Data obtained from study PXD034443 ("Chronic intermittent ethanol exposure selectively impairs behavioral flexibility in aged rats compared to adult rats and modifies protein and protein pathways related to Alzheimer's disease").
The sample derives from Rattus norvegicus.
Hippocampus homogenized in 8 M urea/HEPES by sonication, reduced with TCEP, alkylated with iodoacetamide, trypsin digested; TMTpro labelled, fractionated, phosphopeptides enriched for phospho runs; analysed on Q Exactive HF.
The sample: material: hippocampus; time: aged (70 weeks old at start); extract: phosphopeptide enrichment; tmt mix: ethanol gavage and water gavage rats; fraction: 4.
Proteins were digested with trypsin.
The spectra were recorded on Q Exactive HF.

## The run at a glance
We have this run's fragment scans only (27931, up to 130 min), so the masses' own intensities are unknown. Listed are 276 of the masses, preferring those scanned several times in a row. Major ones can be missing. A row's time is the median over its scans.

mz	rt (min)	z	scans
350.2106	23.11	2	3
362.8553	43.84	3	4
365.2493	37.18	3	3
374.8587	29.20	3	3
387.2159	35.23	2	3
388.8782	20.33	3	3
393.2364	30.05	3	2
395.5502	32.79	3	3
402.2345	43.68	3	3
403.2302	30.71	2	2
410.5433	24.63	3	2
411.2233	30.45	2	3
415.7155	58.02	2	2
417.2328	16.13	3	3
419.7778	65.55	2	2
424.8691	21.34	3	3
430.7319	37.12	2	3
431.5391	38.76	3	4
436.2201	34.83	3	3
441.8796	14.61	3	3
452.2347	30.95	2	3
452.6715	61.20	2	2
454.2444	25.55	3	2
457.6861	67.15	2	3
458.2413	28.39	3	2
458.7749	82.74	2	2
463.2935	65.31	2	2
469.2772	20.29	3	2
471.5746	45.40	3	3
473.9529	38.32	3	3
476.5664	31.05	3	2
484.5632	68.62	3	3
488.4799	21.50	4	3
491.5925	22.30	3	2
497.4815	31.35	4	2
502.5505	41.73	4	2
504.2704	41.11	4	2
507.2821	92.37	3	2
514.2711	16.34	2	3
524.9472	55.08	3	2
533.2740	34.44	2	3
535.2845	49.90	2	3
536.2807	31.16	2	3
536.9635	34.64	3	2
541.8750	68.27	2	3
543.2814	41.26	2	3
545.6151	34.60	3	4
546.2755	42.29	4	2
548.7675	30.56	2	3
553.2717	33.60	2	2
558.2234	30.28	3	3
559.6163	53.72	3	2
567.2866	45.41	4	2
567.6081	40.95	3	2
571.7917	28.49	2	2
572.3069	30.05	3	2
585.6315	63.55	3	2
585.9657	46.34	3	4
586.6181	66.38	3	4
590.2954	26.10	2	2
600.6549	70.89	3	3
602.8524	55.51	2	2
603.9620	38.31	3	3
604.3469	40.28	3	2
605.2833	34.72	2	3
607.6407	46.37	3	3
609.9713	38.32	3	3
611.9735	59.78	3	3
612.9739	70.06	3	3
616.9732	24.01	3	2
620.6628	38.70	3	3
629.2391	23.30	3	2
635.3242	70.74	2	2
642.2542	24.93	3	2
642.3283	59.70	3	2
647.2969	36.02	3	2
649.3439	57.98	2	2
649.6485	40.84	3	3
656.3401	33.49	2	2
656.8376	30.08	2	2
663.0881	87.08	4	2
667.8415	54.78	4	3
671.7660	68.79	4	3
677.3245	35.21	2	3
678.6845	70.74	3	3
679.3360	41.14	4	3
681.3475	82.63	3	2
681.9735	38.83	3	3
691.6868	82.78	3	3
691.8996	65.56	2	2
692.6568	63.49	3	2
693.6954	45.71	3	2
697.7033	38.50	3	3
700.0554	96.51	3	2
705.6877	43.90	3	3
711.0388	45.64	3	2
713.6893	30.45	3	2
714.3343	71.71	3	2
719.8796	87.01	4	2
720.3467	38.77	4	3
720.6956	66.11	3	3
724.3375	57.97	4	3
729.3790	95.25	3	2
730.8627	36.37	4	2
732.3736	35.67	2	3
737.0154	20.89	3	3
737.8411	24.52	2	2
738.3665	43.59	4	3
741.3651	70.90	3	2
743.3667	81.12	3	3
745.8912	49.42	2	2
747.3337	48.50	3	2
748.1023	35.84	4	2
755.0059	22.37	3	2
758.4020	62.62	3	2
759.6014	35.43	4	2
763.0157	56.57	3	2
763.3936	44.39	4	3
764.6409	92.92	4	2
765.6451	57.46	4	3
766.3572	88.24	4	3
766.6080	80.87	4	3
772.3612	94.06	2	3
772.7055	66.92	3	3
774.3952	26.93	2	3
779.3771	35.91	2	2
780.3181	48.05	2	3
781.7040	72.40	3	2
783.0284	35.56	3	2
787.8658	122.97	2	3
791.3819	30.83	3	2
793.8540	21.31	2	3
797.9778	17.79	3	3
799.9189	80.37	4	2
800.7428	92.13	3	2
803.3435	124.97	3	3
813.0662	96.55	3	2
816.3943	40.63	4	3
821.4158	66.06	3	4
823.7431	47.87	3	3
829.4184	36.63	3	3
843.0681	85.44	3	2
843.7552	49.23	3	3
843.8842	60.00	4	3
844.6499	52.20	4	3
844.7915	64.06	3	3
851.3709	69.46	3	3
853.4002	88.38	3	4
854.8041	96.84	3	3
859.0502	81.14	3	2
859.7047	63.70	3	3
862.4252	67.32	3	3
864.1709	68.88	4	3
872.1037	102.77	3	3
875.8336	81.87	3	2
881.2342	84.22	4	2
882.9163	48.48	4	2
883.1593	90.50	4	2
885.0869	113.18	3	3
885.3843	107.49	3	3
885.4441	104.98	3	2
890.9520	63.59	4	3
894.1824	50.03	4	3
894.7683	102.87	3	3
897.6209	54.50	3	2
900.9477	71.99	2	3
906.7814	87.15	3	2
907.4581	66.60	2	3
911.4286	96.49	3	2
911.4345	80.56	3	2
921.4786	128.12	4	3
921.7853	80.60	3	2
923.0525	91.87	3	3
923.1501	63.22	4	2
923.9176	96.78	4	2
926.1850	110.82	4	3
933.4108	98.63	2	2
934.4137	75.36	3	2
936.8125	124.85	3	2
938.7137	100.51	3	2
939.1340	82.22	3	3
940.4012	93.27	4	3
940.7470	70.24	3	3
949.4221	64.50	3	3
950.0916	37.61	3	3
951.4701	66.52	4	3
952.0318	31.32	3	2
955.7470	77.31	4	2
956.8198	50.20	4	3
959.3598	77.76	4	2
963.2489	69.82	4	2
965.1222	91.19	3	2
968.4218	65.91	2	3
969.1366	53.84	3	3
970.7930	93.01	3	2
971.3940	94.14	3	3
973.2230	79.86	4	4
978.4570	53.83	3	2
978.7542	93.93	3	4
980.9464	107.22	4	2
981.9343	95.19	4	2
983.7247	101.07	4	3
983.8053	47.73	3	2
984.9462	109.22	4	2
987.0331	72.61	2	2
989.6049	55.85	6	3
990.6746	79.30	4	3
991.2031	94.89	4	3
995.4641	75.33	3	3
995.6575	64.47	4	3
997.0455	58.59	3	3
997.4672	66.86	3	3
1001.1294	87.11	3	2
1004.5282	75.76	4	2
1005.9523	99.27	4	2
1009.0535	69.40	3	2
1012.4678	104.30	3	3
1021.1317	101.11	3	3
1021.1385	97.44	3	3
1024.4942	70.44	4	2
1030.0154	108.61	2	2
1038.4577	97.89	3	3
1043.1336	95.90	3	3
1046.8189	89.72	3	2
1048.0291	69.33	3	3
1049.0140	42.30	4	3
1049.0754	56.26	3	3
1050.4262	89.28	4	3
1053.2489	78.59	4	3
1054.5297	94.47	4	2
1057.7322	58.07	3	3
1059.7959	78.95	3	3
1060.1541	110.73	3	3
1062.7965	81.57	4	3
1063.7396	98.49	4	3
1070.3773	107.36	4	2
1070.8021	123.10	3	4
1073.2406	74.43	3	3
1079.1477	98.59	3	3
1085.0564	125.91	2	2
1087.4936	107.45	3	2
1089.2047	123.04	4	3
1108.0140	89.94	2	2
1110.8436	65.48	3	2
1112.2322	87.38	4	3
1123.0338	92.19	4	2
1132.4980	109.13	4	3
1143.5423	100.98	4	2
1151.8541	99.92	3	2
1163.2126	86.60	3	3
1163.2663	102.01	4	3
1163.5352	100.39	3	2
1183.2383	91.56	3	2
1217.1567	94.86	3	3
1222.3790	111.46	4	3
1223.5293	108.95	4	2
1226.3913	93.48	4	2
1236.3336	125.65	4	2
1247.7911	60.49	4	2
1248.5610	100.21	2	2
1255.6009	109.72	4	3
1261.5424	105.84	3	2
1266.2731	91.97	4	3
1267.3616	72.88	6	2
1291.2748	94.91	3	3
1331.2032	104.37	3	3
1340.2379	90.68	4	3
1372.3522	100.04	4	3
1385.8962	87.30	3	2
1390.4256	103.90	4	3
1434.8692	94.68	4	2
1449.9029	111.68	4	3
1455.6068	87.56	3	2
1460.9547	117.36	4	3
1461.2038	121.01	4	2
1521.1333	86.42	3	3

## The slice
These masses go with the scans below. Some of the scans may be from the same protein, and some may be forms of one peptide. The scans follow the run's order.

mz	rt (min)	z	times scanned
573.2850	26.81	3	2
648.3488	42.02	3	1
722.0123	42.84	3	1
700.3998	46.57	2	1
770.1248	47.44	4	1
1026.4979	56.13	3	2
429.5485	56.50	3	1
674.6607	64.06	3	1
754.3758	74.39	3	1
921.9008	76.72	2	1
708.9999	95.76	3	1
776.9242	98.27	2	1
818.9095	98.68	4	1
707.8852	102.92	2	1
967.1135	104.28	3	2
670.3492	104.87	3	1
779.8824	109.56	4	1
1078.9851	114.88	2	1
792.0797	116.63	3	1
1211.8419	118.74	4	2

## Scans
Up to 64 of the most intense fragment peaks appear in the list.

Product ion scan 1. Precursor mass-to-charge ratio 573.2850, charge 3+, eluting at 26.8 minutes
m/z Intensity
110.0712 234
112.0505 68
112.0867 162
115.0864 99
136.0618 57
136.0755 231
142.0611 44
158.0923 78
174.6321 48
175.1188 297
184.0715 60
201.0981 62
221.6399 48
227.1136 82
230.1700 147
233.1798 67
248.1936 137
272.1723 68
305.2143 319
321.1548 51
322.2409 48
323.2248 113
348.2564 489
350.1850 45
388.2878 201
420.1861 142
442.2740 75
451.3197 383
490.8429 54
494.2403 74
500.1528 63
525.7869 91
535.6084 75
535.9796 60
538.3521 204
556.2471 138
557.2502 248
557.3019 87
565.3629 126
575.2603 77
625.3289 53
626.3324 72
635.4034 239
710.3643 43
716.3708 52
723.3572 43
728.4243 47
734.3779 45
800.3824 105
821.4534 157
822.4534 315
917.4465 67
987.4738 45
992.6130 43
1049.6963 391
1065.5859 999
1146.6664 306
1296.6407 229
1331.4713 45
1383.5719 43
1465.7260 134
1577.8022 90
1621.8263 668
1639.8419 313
Fragment ions: 451.32 -> y1+ +K(tmtpro), 538.35 -> y2+ +S, 635.40 -> y3+ +P, 442.27 -> b1+ +(tmtpro)-H, 221.64 -> b1++, 557.30 -> b2+ +D, 110.07 -> immonium H, 305.21 -> tag ion
Top candidate: (tmtpro)-HDGTSNS(ph)PSK(tmtpro) (likely, 65%) / (tmtpro)-HDGTS(ph)NSPSK(tmtpro) (long shot, 15%) / (tmtpro)-HDGT(ph)SNSPSK(tmtpro) (long shot, 10%)
The peaks do not settle the modification site.

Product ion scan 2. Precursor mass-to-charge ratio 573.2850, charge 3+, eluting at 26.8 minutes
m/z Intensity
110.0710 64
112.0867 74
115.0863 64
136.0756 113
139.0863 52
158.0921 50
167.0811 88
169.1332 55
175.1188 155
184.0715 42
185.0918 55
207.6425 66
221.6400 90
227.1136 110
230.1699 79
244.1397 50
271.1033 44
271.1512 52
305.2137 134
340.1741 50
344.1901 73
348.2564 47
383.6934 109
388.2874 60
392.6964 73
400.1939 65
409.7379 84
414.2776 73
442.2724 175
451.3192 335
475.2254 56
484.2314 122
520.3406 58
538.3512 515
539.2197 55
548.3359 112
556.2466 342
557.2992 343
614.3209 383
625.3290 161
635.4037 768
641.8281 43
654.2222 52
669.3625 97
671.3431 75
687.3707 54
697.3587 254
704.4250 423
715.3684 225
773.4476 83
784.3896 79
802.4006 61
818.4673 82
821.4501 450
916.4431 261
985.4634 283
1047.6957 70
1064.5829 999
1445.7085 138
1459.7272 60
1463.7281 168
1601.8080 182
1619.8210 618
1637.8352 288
Fragment ions: 451.32 -> y1+ +K(tmtpro), 538.35 -> y2+ +S, 635.40 -> y3+ +P, 442.27 -> b1+ +(tmtpro)-H, 221.64 -> b1++, 557.30 -> b2+ +D, 614.32 -> b3+ +G, 715.37 -> b4+ +T, 802.40 -> b5+ +S, 916.44 -> b6+ +N, 520.34 -> y2-H2O+, 704.43 -> y4-H3PO4+, 818.47 -> y5-H3PO4+, 409.74 -> y5-H3PO4++, 697.36 -> b4-H2O+, 784.39 -> b5-H2O+, 392.70 -> b5-H2O++, 985.46 -> b7-H3PO4+, 414.28 -> a1+, 687.37 -> a4+, 167.08 -> int(PS-H2O), 185.09 -> int(PS), 110.07 -> immonium H, 305.21 -> tag ion
Top candidate: (tmtpro)-HDGTSNS(ph)PSK(tmtpro) (likely, 80%) / (tmtpro)-HDGTS(ph)NSPSK(tmtpro) (long shot, 15%)
The peaks do not settle the modification site.

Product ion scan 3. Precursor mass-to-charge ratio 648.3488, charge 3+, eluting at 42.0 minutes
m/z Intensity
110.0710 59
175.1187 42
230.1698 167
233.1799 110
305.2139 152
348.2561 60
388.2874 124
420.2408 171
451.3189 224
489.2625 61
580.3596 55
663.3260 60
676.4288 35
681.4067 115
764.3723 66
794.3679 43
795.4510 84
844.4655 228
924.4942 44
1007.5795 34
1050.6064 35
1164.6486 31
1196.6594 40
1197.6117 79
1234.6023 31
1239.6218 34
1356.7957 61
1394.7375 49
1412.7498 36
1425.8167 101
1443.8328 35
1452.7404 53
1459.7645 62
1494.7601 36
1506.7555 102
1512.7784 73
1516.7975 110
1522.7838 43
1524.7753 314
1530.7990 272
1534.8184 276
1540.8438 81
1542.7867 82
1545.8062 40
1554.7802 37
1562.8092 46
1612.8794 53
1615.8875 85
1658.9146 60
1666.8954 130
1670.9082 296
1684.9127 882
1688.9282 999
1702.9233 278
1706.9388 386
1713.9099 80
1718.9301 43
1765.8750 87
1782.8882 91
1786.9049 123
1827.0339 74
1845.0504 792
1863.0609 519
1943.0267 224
Fragment ions: 451.32 -> y1+ +K(tmtpro), 580.36 -> y2+ +E, 681.41 -> y3+ +T, 795.45 -> y4+ +N, 924.49 -> y5+ +E, 1356.80 -> y6+ +K(tmtpro), 420.24 -> b1+ +(tmtpro)-D, 1425.82 -> y7-H3PO4+, 1506.76 -> y7-NH3+, 489.26 -> b2-H3PO4+, 1050.61 -> b4-H3PO4+, 1164.65 -> b5-H3PO4+, 1394.74 -> b7-H3PO4+, 1943.03 -> precursor+, 305.21 -> tag ion
Top candidate: (tmtpro)-DS(ph)K(tmtpro)ENTEK(tmtpro) (very likely, 90%)

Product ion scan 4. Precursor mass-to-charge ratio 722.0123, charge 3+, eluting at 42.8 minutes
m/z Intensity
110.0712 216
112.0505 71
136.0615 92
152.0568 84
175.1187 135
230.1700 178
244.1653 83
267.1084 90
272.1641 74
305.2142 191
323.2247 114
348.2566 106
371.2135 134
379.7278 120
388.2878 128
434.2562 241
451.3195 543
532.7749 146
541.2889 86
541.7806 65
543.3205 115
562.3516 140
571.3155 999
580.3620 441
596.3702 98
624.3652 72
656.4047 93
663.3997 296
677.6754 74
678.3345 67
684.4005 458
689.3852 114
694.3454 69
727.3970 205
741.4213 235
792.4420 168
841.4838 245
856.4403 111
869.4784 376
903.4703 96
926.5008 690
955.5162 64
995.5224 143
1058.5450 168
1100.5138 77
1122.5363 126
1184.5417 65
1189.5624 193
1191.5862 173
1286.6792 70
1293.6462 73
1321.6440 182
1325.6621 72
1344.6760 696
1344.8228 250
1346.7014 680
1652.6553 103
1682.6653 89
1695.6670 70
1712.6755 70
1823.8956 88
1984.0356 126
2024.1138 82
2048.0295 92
Fragment ions: 451.32 -> y1+ +K(tmtpro), 580.36 -> y2+ +E, 727.40 -> y3+ +M(ox), 856.44 -> y4+ +E, 434.26 -> b1+ +(tmtpro)-E, 571.32 -> b2+ +H, 684.40 -> b3+ +L, 741.42 -> b4+ +G, 371.21 -> b4++, 869.48 -> b5+ +Q, 926.50 -> b6+ +G, 562.35 -> y2-H2O+, 663.40 -> y3-CH4SO+, 792.44 -> y4-CH4SO+, 995.52 -> b7-H2O+, 541.78 -> b8-H3PO4++, 543.32 -> a2+, 656.40 -> a3+, 841.48 -> a5+, 110.07 -> immonium H, 305.21 -> tag ion
Top candidate: (tmtpro)-EHLGQGSS(ph)QEM(ox)EK(tmtpro) (likely, 65%) / (tmtpro)-EHLGQGS(ph)SQEM(ox)EK(tmtpro) (long shot, 35%)
The peaks do not settle the modification site.

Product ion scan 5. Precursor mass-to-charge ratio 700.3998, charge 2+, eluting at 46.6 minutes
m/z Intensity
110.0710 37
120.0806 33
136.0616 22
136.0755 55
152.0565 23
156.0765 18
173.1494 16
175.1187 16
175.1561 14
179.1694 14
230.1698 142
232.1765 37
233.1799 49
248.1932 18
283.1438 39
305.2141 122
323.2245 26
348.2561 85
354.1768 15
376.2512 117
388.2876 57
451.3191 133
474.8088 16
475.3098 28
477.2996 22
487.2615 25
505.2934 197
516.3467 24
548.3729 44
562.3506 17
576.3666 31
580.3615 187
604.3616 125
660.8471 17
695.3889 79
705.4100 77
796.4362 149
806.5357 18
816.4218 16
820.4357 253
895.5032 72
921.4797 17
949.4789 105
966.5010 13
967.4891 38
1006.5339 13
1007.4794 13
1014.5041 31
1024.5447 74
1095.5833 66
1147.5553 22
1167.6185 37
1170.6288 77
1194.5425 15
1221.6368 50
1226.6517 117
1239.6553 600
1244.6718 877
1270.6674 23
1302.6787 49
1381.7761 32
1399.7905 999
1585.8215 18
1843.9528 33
Fragment ions: 451.32 -> y1+ +K(tmtpro), 580.36 -> y2+ +E, 695.39 -> y3+ +D, 796.44 -> y4+ +T, 895.50 -> y5+ +V, 1024.54 -> y6+ +E, 376.25 -> b1+ +(tmtpro)-A, 505.29 -> b2+ +E, 604.36 -> b3+ +V, 705.41 -> b4+ +T, 820.44 -> b5+ +D, 949.48 -> b6+ +E, 562.35 -> y2-H2O+, 1006.53 -> y6-H2O+, 348.26 -> a1+, 477.30 -> a2+, 576.37 -> a3+, 921.48 -> a6+, 1399.79 -> precursor+, 305.21 -> tag ion
Top candidate: (tmtpro)-AEVTDEK(tmtpro) (near certain, 99%)

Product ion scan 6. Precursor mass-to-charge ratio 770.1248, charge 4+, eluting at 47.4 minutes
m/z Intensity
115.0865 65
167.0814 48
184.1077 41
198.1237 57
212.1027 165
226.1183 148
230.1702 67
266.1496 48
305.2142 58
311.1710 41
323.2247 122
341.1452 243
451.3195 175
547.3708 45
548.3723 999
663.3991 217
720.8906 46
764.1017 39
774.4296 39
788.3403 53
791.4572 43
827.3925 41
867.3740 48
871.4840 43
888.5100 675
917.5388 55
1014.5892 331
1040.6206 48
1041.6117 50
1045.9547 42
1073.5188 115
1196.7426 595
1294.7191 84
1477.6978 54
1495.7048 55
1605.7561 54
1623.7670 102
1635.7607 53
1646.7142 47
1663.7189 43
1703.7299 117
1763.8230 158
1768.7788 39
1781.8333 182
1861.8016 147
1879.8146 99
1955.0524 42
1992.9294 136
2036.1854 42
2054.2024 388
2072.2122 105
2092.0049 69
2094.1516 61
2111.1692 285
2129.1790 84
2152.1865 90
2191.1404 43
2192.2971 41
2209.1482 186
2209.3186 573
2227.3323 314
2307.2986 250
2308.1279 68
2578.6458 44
Fragment ions: 451.32 -> y1+ +K(tmtpro), 548.37 -> y2+ +P, 663.40 -> y3+ +D, 791.46 -> y4+ +Q, 888.51 -> y5+ +P, 1879.81 -> b16+, 1045.95 -> b18++ +PN, 774.43 -> y4-NH3+, 871.48 -> y5-NH3+, 1073.52 -> b9-H3PO4+, 1495.70 -> b13-H3PO4+, 788.34 -> b13-H2O++, 1646.71 -> b14-H2O+, 827.39 -> b15-H3PO4++, 867.37 -> b15-H2O++, 1781.83 -> b16-H3PO4+, 1861.80 -> b16-H2O+, 1992.93 -> b18-H3PO4+, 2092.00 -> b19-H3PO4+, 311.17 -> int(PNV), 341.15 -> int(PQD), 305.21 -> tag ion
Top candidate: (tmtpro)-SAPDGSNAS(ph)PSHTASQPNVPQDPK(tmtpro) (toss-up, 40%) / (tmtpro)-SAPDGS(ph)NASPSHTASQPNVPQDPK(tmtpro) (long shot, 25%) / (tmtpro)-S(ph)APDGSNASPSHTASQPNVPQDPK(tmtpro) (long shot, 20%)
The peaks do not settle the modification site.

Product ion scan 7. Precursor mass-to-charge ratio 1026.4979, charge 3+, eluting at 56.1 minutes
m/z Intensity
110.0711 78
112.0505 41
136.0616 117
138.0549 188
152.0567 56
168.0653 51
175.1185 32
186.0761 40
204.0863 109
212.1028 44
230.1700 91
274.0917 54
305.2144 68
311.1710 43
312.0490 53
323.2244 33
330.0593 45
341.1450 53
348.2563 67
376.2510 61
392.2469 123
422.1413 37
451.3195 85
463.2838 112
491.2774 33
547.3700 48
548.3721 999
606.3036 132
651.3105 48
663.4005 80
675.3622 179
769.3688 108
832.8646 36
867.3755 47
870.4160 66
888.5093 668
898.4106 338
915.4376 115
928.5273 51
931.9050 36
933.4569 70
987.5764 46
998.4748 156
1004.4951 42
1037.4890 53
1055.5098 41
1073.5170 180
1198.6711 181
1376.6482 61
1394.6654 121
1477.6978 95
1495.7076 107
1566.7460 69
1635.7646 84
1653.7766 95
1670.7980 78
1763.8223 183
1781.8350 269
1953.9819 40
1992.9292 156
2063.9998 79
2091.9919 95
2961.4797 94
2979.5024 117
Fragment ions: 451.32 -> y1+ +K(tmtpro), 548.37 -> y2+ +P, 663.40 -> y3+ +D, 888.51 -> y5+ +PQ, 987.58 -> y6+ +V, 1198.67 -> y8+ +PN, 1037.49 -> y16++, 392.25 -> b1+ +(tmtpro)-S, 463.28 -> b2+ +A, 675.36 -> b4+ +PD, 933.46 -> b7+ +GSN, 1004.50 -> b8+ +A, 832.86 -> b14++, 1073.52 -> b9-H3PO4+, 1394.67 -> b12-H3PO4+, 1495.71 -> b13-H3PO4+, 1566.75 -> b14-H3PO4+, 1653.78 -> b15-H3PO4+, 867.38 -> b15-H2O++, 1781.84 -> b16-H3PO4+, 931.91 -> b16-NH3++, 1992.93 -> b18-H3PO4+, 2091.99 -> b19-H3PO4+, 212.10 -> int(PN), 311.17 -> int(PNV), 341.15 -> int(PQD), 651.31 -> int(PNVPQD), 110.07 -> immonium H, 305.21 -> tag ion
Top candidate: (tmtpro)-SAPDGSNAS(ph)PSHTASQPNVPQDPK(tmtpro) (very likely, 90%) / (tmtpro)-SAPDGSNASPS(ph)HTASQPNVPQDPK(tmtpro) (long shot, 10%)
The peaks do not settle the modification site.

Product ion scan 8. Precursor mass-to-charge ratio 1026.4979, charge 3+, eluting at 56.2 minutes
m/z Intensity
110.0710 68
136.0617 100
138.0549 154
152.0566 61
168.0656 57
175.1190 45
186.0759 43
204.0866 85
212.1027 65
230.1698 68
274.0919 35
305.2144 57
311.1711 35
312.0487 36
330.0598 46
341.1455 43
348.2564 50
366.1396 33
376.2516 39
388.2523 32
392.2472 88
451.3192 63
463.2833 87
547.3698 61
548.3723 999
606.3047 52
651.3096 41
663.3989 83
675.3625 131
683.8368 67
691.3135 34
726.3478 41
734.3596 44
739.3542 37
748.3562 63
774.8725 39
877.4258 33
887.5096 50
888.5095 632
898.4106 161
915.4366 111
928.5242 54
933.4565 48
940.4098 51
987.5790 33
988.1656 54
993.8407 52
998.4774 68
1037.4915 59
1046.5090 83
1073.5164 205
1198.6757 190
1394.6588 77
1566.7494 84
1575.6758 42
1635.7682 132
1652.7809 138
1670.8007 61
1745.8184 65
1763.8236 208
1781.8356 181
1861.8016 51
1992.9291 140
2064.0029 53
Same precursor as scan 7 and at about the same time. Recurring here: that scan's b7+, y1+, y2+, y3+, y5+, y6+, y8+ and y16++.
Fragment ions: 451.32 -> y1+ +K(tmtpro), 548.37 -> y2+ +P, 663.40 -> y3+ +D, 888.51 -> y5+ +PQ, 987.58 -> y6+ +V, 1198.68 -> y8+ +PN, 1037.49 -> y16++, 392.25 -> b1+ +(tmtpro)-S, 463.28 -> b2+ +A, 675.36 -> b4+ +PD, 933.46 -> b7+ +GSN, 940.41 -> b16++, 1073.52 -> b9-H3PO4+, 1394.66 -> b12-H3PO4+, 1575.68 -> b13-H2O+, 748.36 -> b13-H3PO4++, 1566.75 -> b14-H3PO4+, 1781.84 -> b16-H3PO4+, 1861.80 -> b16-H2O+, 1992.93 -> b18-H3PO4+, 1046.51 -> b19-H3PO4++, 993.84 -> precursor-H3PO4+++, 212.10 -> int(PN), 311.17 -> int(PNV), 341.15 -> int(PQD), 651.31 -> int(PNVPQD), 110.07 -> immonium H, 305.21 -> tag ion
Top candidate: (tmtpro)-SAPDGSNAS(ph)PSHTASQPNVPQDPK(tmtpro) (very likely, 90%) / (tmtpro)-SAPDGSNASPS(ph)HTASQPNVPQDPK(tmtpro) (long shot, 5%)
The peaks do not settle the modification site.

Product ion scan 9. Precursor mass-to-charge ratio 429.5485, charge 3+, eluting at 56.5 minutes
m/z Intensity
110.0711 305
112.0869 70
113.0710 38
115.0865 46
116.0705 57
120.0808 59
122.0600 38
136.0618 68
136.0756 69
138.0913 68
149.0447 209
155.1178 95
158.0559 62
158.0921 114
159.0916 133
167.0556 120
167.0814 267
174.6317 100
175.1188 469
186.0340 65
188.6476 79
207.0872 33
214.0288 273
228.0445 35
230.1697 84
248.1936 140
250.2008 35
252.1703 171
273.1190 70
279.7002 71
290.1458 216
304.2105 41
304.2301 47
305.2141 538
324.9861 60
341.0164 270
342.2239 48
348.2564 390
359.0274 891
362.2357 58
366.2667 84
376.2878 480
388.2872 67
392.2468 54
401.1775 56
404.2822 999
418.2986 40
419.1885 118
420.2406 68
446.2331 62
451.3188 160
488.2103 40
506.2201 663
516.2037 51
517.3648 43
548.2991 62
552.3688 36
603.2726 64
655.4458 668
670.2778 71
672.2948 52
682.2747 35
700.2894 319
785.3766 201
Fragment ions: 175.12 -> y1+ +R, 290.15 -> y2+ +D, 419.19 -> y3+ +E, 506.22 -> y4+ +S, 603.27 -> y5+ +P, 404.28 -> b1+ +(tmtpro)-V, 517.36 -> b2+ +I, 158.09 -> y1-NH3+, 273.12 -> y2-NH3+, 401.18 -> y3-H2O+, 488.21 -> y4-H2O+, 672.29 -> y6-H3PO4+, 785.38 -> y7-H3PO4+, 376.29 -> a1+, 112.09 -> immonium R-NH3, 305.21 -> tag ion
Top candidate: (tmtpro)-VIS(ph)PSEDR (near certain, 99%)

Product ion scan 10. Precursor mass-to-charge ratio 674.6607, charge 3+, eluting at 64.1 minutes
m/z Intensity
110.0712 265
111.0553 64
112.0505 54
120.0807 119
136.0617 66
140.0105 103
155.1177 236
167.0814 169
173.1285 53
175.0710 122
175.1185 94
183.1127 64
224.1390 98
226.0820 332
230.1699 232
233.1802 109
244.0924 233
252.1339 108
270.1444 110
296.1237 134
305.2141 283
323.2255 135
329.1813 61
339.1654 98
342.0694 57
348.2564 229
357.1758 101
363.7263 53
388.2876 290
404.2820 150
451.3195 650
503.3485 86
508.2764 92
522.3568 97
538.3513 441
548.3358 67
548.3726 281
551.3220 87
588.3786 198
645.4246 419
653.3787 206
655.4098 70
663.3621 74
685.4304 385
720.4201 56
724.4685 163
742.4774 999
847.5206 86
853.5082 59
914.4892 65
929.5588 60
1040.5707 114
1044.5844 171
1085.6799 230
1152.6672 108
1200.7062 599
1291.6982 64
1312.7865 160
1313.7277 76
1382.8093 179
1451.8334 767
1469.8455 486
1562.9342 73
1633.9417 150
Fragment ions: none
Top candidate: unassigned

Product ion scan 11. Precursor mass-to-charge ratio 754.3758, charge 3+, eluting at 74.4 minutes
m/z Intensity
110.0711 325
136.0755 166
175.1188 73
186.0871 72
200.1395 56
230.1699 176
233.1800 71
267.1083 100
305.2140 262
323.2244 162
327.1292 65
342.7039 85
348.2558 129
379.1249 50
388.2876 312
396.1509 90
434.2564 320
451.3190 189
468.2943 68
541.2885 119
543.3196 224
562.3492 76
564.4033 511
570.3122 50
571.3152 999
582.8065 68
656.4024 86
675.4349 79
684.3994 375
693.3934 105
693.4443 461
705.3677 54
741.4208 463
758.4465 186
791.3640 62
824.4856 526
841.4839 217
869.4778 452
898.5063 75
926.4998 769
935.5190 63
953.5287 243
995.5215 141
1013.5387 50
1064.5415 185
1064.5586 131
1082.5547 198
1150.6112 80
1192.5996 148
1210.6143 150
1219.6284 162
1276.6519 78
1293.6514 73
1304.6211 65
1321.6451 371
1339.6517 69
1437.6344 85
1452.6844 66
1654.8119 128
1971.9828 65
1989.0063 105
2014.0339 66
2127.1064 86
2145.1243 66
Fragment ions: 564.40 -> y2+ +K(tmtpro)L, 693.44 -> y3+ +E, 824.49 -> y4+ +M, 953.53 -> y5+ +E, 434.26 -> b1+ +(tmtpro)-E, 571.32 -> b2+ +H, 684.40 -> b3+ +L, 342.70 -> b3++, 741.42 -> b4+ +G, 869.48 -> b5+ +Q, 926.50 -> b6+ +G, 1013.54 -> b7+ +S, 1437.63 -> b10+ +S(ph)QE, 675.43 -> y3-H2O+, 935.52 -> y5-H2O+, 1064.56 -> y6-NH3+, 1150.61 -> y7-H3PO4+, 995.52 -> b7-H2O+, 1082.55 -> b8-H3PO4+, 1210.61 -> b9-H3PO4+, 1339.65 -> b10-H3PO4+, 543.32 -> a2+, 656.40 -> a3+, 841.48 -> a5+, 898.51 -> a6+, 186.09 -> int(GQ), 562.35 -> int(EK(tmtpro)), 693.39 -> int(MEK(tmtpro)), 110.07 -> immonium H, 305.21 -> tag ion
Top candidate: (tmtpro)-EHLGQGSS(ph)QEMEK(tmtpro)L (very likely, 95%)

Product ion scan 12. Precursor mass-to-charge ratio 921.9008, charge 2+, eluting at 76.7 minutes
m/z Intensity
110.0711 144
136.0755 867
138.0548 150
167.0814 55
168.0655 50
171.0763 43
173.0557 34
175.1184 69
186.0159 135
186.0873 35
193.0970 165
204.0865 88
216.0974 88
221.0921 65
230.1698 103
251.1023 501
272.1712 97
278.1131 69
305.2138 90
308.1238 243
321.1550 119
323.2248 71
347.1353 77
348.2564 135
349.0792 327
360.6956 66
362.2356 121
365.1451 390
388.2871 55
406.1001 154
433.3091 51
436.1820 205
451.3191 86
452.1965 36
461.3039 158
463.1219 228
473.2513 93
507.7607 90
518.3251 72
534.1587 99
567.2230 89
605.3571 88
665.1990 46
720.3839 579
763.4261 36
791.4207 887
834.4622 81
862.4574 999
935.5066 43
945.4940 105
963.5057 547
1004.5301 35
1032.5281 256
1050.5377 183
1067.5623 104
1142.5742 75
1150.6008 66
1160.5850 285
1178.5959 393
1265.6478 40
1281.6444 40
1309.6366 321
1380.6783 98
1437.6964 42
Fragment ions: 186.02 -> y1+ +S(ph), 349.08 -> y2+ +Y, 406.10 -> y3+ +G, 463.12 -> y4+ +G, 534.16 -> y5+ +A, 665.20 -> y6+ +M, 362.24 -> b1+ +(tmtpro)-G, 461.30 -> b2+ +V, 518.33 -> b3+ +G, 605.36 -> b4+ +S, 720.38 -> b5+ +N(deam), 791.42 -> b6+ +A, 862.46 -> b7+ +A, 963.51 -> b8+ +T, 1050.54 -> b9+ +S, 1178.60 -> b10+ +Q, 1309.64 -> b11+ +M, 1380.68 -> b12+ +A, 1437.70 -> b13+ +G, 251.10 -> y2-H3PO4+, 308.12 -> y3-H3PO4+, 365.15 -> y4-H3PO4+, 436.18 -> y5-H3PO4+, 567.22 -> y6-H3PO4+, 945.49 -> b8-H2O+, 1032.53 -> b9-H2O+, 1160.59 -> b10-H2O+, 433.31 -> a2+, 763.43 -> a6+, 834.46 -> a7+, 935.51 -> a8+, 1150.60 -> a10+, 1281.64 -> a11+, 186.09 -> int(AGG), 193.10 -> int(GY-CO), 216.10 -> int(SQ), 221.09 -> int(GY), 278.11 -> int(GGY), 347.14 -> int(SQM), 136.08 -> immonium Y, 305.21 -> tag ion
Top candidate: (tmtpro)-GVGSN(deam)AATSQMAGGYS(ph) (very likely, 90%)

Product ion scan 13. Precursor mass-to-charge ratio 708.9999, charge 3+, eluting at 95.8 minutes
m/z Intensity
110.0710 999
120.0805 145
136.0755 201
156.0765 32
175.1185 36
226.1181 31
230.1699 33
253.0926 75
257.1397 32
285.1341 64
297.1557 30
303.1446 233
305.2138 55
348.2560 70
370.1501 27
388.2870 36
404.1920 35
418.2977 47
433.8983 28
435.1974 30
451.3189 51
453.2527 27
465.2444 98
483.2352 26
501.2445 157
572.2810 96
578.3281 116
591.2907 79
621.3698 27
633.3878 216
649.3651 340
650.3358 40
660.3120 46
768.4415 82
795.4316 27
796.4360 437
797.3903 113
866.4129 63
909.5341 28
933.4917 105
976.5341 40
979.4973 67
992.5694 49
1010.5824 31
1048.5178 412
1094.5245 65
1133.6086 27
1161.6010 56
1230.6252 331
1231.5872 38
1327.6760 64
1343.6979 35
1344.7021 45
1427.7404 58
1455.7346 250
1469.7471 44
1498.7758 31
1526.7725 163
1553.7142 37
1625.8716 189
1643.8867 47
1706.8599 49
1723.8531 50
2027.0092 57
Fragment ions: 303.14 -> y2+ +HF, 404.19 -> y3+ +T, 501.24 -> y4+ +P, 572.28 -> y5+ +A, 797.39 -> y7+ +PQ, 465.24 -> b1+ +(tmtpro)-C(cam), 578.33 -> b2+ +L, 649.37 -> b3+ +A, 796.44 -> b4+ +F, 933.49 -> b5+ +H, 1048.52 -> b6+ +D, 1161.60 -> b7+ +I, 1553.71 -> b10+ +S(ph)PQ, 285.13 -> y2-H2O+, 483.24 -> y4-H2O+, 866.41 -> y8-H3PO4+, 979.50 -> y9-H3PO4+, 1094.52 -> y10-H3PO4+, 1231.59 -> y11-H3PO4+, 1230.63 -> b8-H3PO4+, 1327.68 -> b9-H3PO4+, 1455.73 -> b10-H3PO4+, 1526.77 -> b11-H3PO4+, 621.37 -> a3+, 768.44 -> a4+, 1133.61 -> a7+, 226.12 -> int(PQ), 253.09 -> int(HD), 297.16 -> int(PQA), 110.07 -> immonium H, 120.08 -> immonium F, 305.21 -> tag ion
Top candidate: (tmtpro)-C(cam)LAFHDIS(ph)PQAPTHF (near certain, 99%)

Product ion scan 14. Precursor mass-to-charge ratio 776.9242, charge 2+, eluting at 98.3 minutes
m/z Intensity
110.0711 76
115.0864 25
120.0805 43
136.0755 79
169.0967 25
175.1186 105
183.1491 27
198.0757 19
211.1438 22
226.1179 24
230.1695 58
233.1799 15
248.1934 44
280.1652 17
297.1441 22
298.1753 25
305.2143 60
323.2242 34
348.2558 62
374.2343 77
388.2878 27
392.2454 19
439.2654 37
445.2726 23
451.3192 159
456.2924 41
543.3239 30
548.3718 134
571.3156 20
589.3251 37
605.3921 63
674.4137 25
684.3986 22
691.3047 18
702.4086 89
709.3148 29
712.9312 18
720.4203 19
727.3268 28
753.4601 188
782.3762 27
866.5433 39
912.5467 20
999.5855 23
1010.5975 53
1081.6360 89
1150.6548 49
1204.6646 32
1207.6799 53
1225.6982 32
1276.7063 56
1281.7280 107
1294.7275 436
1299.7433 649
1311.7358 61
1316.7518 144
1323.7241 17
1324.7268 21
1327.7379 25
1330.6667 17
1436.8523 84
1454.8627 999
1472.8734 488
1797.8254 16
Fragment ions: 175.12 -> y1+ +R, 456.29 -> y4+ +PLA, 543.32 -> y5+ +S, 753.46 -> y7+ +PL, 866.54 -> y8+ +I, 1010.60 -> y10+ +GS, 1081.64 -> y11+ +A, 439.27 -> y4-NH3+, 445.27 -> b2-H3PO4+, 589.33 -> b4-H3PO4+, 702.41 -> b5-H3PO4+, 782.38 -> b5-H2O+, 912.55 -> b7-H3PO4+, 999.59 -> b8-H3PO4+, 305.21 -> tag ion
Top candidate: (tmtpro)-S(ph)AGSIPLSPLAR (very likely, 90%)

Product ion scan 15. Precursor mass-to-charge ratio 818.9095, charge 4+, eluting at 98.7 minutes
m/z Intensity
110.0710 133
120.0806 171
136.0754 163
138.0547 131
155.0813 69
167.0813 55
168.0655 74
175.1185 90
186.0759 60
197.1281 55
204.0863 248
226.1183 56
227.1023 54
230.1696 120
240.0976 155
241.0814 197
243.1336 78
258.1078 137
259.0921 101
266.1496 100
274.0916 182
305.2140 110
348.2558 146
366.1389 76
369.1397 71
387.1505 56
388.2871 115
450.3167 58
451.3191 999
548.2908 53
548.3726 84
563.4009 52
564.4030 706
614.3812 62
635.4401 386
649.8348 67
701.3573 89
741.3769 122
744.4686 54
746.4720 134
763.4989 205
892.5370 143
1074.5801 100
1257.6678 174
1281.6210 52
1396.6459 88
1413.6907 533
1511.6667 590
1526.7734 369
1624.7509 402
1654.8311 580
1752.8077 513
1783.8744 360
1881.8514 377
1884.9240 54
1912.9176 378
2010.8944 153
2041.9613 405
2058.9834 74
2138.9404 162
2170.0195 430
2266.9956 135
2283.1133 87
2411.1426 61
Fragment ions: 451.32 -> y1+ +K(tmtpro), 564.40 -> y2+ +I, 635.44 -> y3+ +A, 763.50 -> y4+ +Q, 892.54 -> y5+ +E, 744.47 -> b4+, 1281.62 -> b9+, 1396.65 -> b10+ +D, 1511.67 -> b11+ +D, 1624.75 -> b12+ +L, 1752.81 -> b13+ +Q, 1881.85 -> b14+ +E, 2010.89 -> b15+ +E, 746.47 -> y4-NH3+, 649.83 -> b10-H3PO4++, 1413.69 -> b11-H3PO4+, 1526.77 -> b12-H3PO4+, 1654.83 -> b13-H3PO4+, 1783.87 -> b14-H3PO4+, 1912.92 -> b15-H3PO4+, 2041.96 -> b16-H3PO4+, 2170.02 -> b17-H3PO4+, 2283.11 -> b18-H3PO4+, 155.08 -> int(PG), 197.13 -> int(VP), 240.10 -> int(QE-H2O), 241.08 -> int(EE-H2O), 243.13 -> int(LE), 258.11 -> int(QE), 259.09 -> int(EE), 369.14 -> int(QEE-H2O), 387.15 -> int(QEE), 305.21 -> tag ion
Top candidate: (tmtpro)-RVPSPGS(ph)SEDDLQEEEQLEQAIK(tmtpro) (toss-up, 50%) / (tmtpro)-RVPSPGSS(ph)EDDLQEEEQLEQAIK(tmtpro) (toss-up, 45%) / (tmtpro)-RVPS(ph)PGSSEDDLQEEEQLEQAIK(tmtpro) (long shot, 5%)
The peaks do not settle the modification site.

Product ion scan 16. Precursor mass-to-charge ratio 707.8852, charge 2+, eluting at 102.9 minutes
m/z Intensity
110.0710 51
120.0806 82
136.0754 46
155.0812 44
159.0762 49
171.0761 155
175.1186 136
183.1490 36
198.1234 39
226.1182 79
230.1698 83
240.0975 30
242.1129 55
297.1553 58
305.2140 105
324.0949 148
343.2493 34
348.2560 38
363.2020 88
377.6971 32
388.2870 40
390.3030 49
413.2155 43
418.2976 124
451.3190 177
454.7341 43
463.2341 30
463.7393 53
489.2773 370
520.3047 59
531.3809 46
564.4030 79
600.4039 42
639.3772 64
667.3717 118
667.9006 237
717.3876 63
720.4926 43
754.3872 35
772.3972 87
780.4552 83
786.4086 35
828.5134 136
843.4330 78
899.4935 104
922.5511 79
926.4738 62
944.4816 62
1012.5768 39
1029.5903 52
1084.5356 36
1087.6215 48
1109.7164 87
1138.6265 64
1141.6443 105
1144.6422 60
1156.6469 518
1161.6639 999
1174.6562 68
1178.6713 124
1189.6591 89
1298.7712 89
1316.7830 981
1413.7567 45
Fragment ions: 175.12 -> y1+ +R, 489.28 -> y4+ +SNL, 717.39 -> y6+ +ID, 418.30 -> b1+ +(tmtpro)-I, 531.38 -> b2+ +L, 786.41 -> y7-H3PO4+, 899.49 -> y8-H3PO4+, 600.40 -> b3-H3PO4+, 828.51 -> b5-H3PO4+, 1029.59 -> b7-H3PO4+, 390.30 -> a1+, 305.21 -> tag ion
Top candidate: (tmtpro)-ILS(ph)IDSNLR (near certain, 99%)

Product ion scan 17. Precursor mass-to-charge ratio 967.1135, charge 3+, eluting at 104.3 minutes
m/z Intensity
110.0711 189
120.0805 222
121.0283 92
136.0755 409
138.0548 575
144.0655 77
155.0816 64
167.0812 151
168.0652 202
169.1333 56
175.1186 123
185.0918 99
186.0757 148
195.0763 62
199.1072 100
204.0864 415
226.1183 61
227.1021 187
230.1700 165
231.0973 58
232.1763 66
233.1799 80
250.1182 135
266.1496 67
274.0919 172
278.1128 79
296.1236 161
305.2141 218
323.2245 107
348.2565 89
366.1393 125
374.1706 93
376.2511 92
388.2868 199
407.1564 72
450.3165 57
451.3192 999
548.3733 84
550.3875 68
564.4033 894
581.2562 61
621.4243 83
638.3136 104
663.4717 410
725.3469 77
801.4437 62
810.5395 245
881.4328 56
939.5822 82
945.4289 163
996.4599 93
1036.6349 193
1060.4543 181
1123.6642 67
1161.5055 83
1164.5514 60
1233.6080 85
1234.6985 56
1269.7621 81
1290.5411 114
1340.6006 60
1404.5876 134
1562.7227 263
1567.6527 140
Fragment ions: 451.32 -> y1+ +K(tmtpro), 564.40 -> y2+ +L, 663.47 -> y3+ +V, 810.54 -> y4+ +F, 939.58 -> y5+ +E, 1036.63 -> y6+ +P, 376.25 -> b1+ +(tmtpro)-A, 638.31 -> b3+ +M(ox)D, 725.35 -> b4+ +S, 945.43 -> b6+ +GY, 1060.45 -> b7+ +D, 1161.51 -> b8+ +T, 1290.54 -> b9+ +E, 1404.59 -> b10+ +N, 1567.65 -> b11+ +Y, 1234.70 -> y8-H3PO4+, 881.43 -> b6-CH4SO+, 996.46 -> b7-CH4SO+, 348.26 -> a1+, 199.11 -> int(PE-CO), 227.10 -> int(PE), 231.10 -> int(TE), 250.12 -> int(NY-CO), 278.11 -> int(NY), 374.17 -> int(PEF), 407.16 -> int(ENY), 120.08 -> immonium F, 136.08 -> immonium Y, 305.21 -> tag ion
Top candidate: (tmtpro)-AM(ox)DSGYDTENYES(ph)PEFVLK(tmtpro) (very likely, 90%) / (tmtpro)-AM(ox)DSGYDTENY(ph)ESPEFVLK(tmtpro) (long shot, 10%)
The peaks do not settle the modification site.

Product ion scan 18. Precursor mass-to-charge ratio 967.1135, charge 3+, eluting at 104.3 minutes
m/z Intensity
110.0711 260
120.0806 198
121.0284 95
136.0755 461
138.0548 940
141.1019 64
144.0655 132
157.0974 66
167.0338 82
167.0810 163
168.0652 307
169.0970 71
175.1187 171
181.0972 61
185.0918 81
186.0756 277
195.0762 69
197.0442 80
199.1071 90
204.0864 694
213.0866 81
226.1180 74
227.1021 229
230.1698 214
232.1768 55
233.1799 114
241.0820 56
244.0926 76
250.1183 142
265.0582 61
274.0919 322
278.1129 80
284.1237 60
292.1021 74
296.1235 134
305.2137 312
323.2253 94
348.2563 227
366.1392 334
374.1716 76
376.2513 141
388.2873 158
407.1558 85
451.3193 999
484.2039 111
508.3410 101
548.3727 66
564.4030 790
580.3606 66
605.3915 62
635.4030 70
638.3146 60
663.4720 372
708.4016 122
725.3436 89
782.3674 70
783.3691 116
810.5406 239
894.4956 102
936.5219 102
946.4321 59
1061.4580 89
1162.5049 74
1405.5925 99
Fragment ions: 451.32 -> y1+ +K(tmtpro), 564.40 -> y2+ +L, 663.47 -> y3+ +V, 810.54 -> y4+ +F, 376.25 -> b1+ +(tmtpro)-A, 638.31 -> b3+ +M(ox)D, 725.34 -> b4+ +S, 782.37 -> b5+ +G, 348.26 -> a1+, 374.17 -> int(PEF), 407.16 -> int(ENY), 120.08 -> immonium F, 136.08 -> immonium Y, 305.21 -> tag ion
Top candidate: (tmtpro)-AM(ox)DSGY(ph)DTENYESPEFVLK(tmtpro) (toss-up, 45%) / (tmtpro)-AM(ox)DSGYDTENYES(ph)PEFVLK(tmtpro) (long shot, 35%) / (tmtpro)-AM(ox)DSGYDT(ph)ENYESPEFVLK(tmtpro) (long shot, 15%)
The peaks do not settle the modification site.

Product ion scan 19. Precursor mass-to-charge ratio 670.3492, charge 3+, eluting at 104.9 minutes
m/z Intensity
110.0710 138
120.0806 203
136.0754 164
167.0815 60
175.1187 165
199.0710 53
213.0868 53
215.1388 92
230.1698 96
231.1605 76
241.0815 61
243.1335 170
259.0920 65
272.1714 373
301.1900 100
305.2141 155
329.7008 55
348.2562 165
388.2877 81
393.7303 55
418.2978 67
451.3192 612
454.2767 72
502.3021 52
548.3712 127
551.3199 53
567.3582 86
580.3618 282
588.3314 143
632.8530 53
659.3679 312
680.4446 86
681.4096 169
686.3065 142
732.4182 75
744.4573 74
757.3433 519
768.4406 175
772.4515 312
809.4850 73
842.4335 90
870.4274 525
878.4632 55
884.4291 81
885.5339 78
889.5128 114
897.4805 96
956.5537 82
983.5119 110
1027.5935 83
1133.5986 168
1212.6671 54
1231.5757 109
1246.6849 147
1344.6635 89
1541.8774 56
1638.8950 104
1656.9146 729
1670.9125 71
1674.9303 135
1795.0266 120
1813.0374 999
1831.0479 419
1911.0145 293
Fragment ions: 451.32 -> y1+ +K(tmtpro), 580.36 -> y2+ +E, 681.41 -> y3+ +T, 768.44 -> y4+ +S, 897.48 -> y5+ +E, 686.31 -> b3+ +(tmtpro)-S(ph)VD, 757.34 -> b4+ +A, 870.43 -> b5+ +I, 983.51 -> b6+ +L, 588.33 -> b3-H3PO4+, 659.37 -> b4-H3PO4+, 772.45 -> b5-H3PO4+, 885.53 -> b6-H3PO4+, 842.43 -> a5+, 305.21 -> tag ion
Top candidate: (tmtpro)-S(ph)VDAILEESTEK(tmtpro) (near certain, 99%)

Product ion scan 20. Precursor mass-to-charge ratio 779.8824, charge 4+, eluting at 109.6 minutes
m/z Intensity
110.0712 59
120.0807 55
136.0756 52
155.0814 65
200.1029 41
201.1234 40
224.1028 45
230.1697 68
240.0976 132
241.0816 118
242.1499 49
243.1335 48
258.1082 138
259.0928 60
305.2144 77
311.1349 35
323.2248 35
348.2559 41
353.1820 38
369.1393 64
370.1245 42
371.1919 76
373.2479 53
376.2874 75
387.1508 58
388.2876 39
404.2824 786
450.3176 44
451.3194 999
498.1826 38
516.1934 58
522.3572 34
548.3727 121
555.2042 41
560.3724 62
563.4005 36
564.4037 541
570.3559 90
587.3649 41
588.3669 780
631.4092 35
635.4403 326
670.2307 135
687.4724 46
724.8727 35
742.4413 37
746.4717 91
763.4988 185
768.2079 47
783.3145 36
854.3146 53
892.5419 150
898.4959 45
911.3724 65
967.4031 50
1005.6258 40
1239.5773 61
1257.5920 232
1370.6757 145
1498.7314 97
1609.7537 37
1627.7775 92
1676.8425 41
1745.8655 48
Fragment ions: 451.32 -> y1+ +K(tmtpro), 564.40 -> y2+ +I, 635.44 -> y3+ +A, 763.50 -> y4+ +Q, 892.54 -> y5+ +E, 1005.63 -> y6+ +L, 404.28 -> b1+ +(tmtpro)-V, 588.37 -> b3+ +PS, 742.44 -> b5+ +PG, 746.47 -> y4-NH3+, 570.36 -> b3-H2O+, 898.50 -> b7-H3PO4+, 1257.59 -> b10-H3PO4+, 1370.68 -> b11-H3PO4+, 1498.73 -> b12-H3PO4+, 1627.78 -> b13-H3PO4+, 376.29 -> a1+, 560.37 -> a3+, 155.08 -> int(PG), 200.10 -> int(QA), 240.10 -> int(QE-H2O), 241.08 -> int(EE-H2O), 242.15 -> int(LQ), 243.13 -> int(LE), 258.11 -> int(QE), 259.09 -> int(EE), 353.18 -> int(LQE-H2O), 369.14 -> int(QEE-H2O), 371.19 -> int(LQE), 387.15 -> int(QEE), 516.19 -> int(QEEE), 305.21 -> tag ion
Top candidate: (tmtpro)-VPSPGS(ph)SEDDLQEEEQLEQAIK(tmtpro) (toss-up, 60%) / (tmtpro)-VPSPGSS(ph)EDDLQEEEQLEQAIK(tmtpro) (long shot, 35%)
The peaks do not settle the modification site.

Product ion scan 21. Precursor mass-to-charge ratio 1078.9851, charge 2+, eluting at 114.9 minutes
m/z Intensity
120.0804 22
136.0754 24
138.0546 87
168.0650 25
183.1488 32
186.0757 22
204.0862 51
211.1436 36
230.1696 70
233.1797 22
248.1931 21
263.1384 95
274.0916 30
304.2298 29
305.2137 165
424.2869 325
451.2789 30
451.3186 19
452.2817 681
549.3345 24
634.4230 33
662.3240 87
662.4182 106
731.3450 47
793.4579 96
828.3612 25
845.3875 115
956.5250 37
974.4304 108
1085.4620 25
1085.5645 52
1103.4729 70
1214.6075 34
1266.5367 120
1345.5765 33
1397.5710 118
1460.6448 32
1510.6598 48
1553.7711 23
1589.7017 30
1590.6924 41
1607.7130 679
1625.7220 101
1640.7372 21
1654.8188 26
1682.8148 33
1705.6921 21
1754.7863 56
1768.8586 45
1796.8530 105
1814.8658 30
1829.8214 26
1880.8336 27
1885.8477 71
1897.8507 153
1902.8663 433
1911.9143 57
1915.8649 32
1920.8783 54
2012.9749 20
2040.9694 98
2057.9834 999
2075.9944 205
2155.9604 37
Fragment ions: 263.14 -> y2+ +PF, 662.32 -> y5+ +REN, 1705.69 -> y13+, 452.28 -> b1+ +(tmtpro)-F, 549.33 -> b2+ +P, 662.42 -> b3+ +L, 793.46 -> b4+ +M, 956.53 -> b5+ +Y, 1085.56 -> b6+ +E, 1214.61 -> b7+ +E, 731.35 -> y6-H3PO4+, 845.39 -> y7-H3PO4+, 974.43 -> y8-H3PO4+, 1103.47 -> y9-H3PO4+, 1266.54 -> y10-H3PO4+, 1397.57 -> y11-H3PO4+, 1510.66 -> y12-H3PO4+, 1607.71 -> y13-H3PO4+, 1553.77 -> b10-H3PO4+, 1682.81 -> b11-H3PO4+, 1796.85 -> b12-H3PO4+, 424.29 -> a1+, 634.42 -> a3+, 183.15 -> int(PL-CO), 211.14 -> int(PL), 120.08 -> immonium F, 136.08 -> immonium Y, 305.21 -> tag ion
Top candidate: (tmtpro)-FPLMYEENS(ph)RENPF (near certain, 99%)

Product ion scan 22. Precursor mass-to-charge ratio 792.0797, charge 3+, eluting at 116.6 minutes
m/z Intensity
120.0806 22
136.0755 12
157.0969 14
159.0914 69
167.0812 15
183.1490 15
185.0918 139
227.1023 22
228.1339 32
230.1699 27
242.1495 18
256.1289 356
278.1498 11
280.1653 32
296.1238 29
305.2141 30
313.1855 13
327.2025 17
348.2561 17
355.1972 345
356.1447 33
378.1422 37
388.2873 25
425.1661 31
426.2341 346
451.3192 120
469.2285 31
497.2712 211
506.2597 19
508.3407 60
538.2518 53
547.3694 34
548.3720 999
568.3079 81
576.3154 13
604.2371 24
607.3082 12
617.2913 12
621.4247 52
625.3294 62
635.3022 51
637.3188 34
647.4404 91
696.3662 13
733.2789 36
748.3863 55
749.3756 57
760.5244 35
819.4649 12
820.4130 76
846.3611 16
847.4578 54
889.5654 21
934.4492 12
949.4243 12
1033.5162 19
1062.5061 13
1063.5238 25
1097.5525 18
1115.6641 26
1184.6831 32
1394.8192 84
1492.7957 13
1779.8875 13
Fragment ions: 451.32 -> y1+ +K(tmtpro), 548.37 -> y2+ +P, 647.44 -> y3+ +V, 760.52 -> y4+ +L, 889.57 -> y5+ +E, 1115.66 -> y7+ +PE, 1492.80 -> y10+ +PLS(ph), 185.09 -> b2+ +(ac)-AA, 256.13 -> b3+ +A, 355.20 -> b4+ +V, 426.23 -> b5+ +A, 497.27 -> b6+ +A, 568.31 -> b7+ +A, 625.33 -> b8+ +G, 696.37 -> b9+ +A, 1184.68 -> y8-H3PO4+, 1394.82 -> y10-H3PO4+, 167.08 -> b2-H2O+, 157.10 -> a2+, 228.13 -> a3+, 327.20 -> a4+, 227.10 -> int(EP), 242.15 -> int(AAV), 313.19 -> int(AAVA), 356.14 -> int(PEE), 378.14 -> int(PLS(ph)), 469.23 -> int(PEEL), 604.24 -> int(PLS(ph)PE), 733.28 -> int(PLS(ph)PEE), 305.21 -> tag ion
Top candidate: (ac)-AAAVAAAGAGEPLS(ph)PEELVPK(tmtpro) (near certain, 99%)

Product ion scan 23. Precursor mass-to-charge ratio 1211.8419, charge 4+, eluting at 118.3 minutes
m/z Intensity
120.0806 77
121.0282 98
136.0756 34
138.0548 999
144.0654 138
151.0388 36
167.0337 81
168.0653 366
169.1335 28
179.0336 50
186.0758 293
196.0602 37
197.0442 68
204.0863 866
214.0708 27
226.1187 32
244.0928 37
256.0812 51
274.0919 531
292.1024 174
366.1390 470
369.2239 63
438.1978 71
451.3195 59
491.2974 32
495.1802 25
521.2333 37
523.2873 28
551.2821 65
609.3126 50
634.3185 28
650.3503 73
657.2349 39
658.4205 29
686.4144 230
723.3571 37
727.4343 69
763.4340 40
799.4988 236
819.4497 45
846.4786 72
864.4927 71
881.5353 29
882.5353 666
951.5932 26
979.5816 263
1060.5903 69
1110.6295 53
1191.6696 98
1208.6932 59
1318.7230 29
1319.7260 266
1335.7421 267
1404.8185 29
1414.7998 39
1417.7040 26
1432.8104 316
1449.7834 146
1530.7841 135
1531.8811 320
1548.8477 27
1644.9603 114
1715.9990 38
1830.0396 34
Fragment ions: 727.43 -> y7+, 864.49 -> y8+ +H, 1110.63 -> y10+ +FV, 1335.74 -> y12+ +PQ, 1449.78 -> y13+ +N, 1548.85 -> y14+ +V, 686.41 -> b4+, 799.50 -> b5+ +L, 1417.70 -> b10+, 1530.78 -> b11+ +L, 846.48 -> y8-H2O+, 1318.72 -> y12-NH3+, 882.54 -> b6-H3PO4+, 979.58 -> b7-H3PO4+, 1191.67 -> b9-H3PO4+, 1319.73 -> b10-H3PO4+, 1432.81 -> b11-H3PO4+, 1531.88 -> b12-H3PO4+, 1644.96 -> b13-H3PO4+, 1716.00 -> b14-H3PO4+, 1830.04 -> b15-H3PO4+, 658.42 -> a4+, 226.12 -> int(QP), 244.09 -> int(DQ), 438.20 -> int(PPDQ), 551.28 -> int(PPDQL), 609.31 -> int(PQFVH), 650.35 -> int(PPDQLV), 120.08 -> immonium F, 136.08 -> immonium Y
Top candidate: (tmtpro)-GQPVLT(ph)PPDQLVIANIDQSDFEGFSY(ph)VNPQFVHPILQSAV (toss-up, 40%) / (tmtpro)-GQPVLT(ph)PPDQLVIANIDQS(ph)DFEGFSYVNPQFVHPILQSAV (long shot, 25%) / (tmtpro)-GQPVLT(ph)PPDQLVIANIDQSDFEGFS(ph)YVNPQFVHPILQSAV (long shot, 25%)
The peaks do not settle the modification site.

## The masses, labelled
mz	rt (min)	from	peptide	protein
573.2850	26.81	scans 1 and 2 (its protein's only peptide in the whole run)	(tmtpro)-HDGTSNS(ph)PSK(tmtpro) (site uncertain)	Zfp800 (rests on one peptide)
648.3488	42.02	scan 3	(tmtpro)-DS(ph)K(tmtpro)ENTEK(tmtpro)	Scg2
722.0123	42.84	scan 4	(tmtpro)-EHLGQGSS(ph)QEM(ox)EK(tmtpro) (site uncertain)	Scg2
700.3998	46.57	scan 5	(tmtpro)-AEVTDEK(tmtpro)	Prkca
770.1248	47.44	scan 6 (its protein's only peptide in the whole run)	(tmtpro)-SAPDGSNAS(ph)PSHTASQPNVPQDPK(tmtpro) (site uncertain)	Dzip3 (rests on one peptide)
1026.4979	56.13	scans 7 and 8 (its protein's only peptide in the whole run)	(tmtpro)-SAPDGSNAS(ph)PSHTASQPNVPQDPK(tmtpro) (site uncertain)	Dzip3 (rests on one peptide)
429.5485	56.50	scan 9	(tmtpro)-VIS(ph)PSEDR	Prkca
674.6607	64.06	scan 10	unlabelled	-
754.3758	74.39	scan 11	(tmtpro)-EHLGQGSS(ph)QEMEK(tmtpro)L	Scg2
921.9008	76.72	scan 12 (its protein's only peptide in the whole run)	(tmtpro)-GVGSN(deam)AATSQMAGGYS(ph)	Pllp (rests on one peptide)
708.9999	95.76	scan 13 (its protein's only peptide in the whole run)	(tmtpro)-C(cam)LAFHDIS(ph)PQAPTHF	Hint1 (rests on one peptide)
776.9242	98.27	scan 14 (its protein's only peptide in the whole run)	(tmtpro)-S(ph)AGSIPLSPLAR	Mast4 (rests on one peptide)
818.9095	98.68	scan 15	(tmtpro)-RVPSPGS(ph)SEDDLQEEEQLEQAIK(tmtpro) (site uncertain)	Scg2
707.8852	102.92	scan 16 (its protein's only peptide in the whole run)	(tmtpro)-ILS(ph)IDSNLR	Epm2aip1 (rests on one peptide)
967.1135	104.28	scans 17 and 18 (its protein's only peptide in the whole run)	(tmtpro)-AM(ox)DSGYDTENYES(ph)PEFVLK(tmtpro) (site uncertain)	Aatk (rests on one peptide)
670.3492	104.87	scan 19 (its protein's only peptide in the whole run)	(tmtpro)-S(ph)VDAILEESTEK(tmtpro)	Usp47 (rests on one peptide)
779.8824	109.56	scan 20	(tmtpro)-VPSPGS(ph)SEDDLQEEEQLEQAIK(tmtpro) (site uncertain)	Scg2
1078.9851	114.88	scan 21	(tmtpro)-FPLMYEENS(ph)RENPF	Scg2
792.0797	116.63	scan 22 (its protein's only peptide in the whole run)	(ac)-AAAVAAAGAGEPLS(ph)PEELVPK(tmtpro)	Tomm22 (rests on one peptide)
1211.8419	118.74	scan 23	(tmtpro)-GQPVLT(ph)PPDQLVIANIDQSDFEGFSY(ph)VNPQFVHPILQSAV (site uncertain)	Prkca

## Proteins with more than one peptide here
- Scans 3, 4, 11, 15, 20 and 21: 6 peptides of Secretogranin-2 (Scg2, P10362). These scans cover residues 168-181, 269-276 and 528-564 of its 619 residues.
- Scans 5, 9 and 23: 3 peptides of Protein kinase C alpha type (Prkca, P05696). These scans cover residues 166-172, 317-324 and 633-672 of its 672 residues.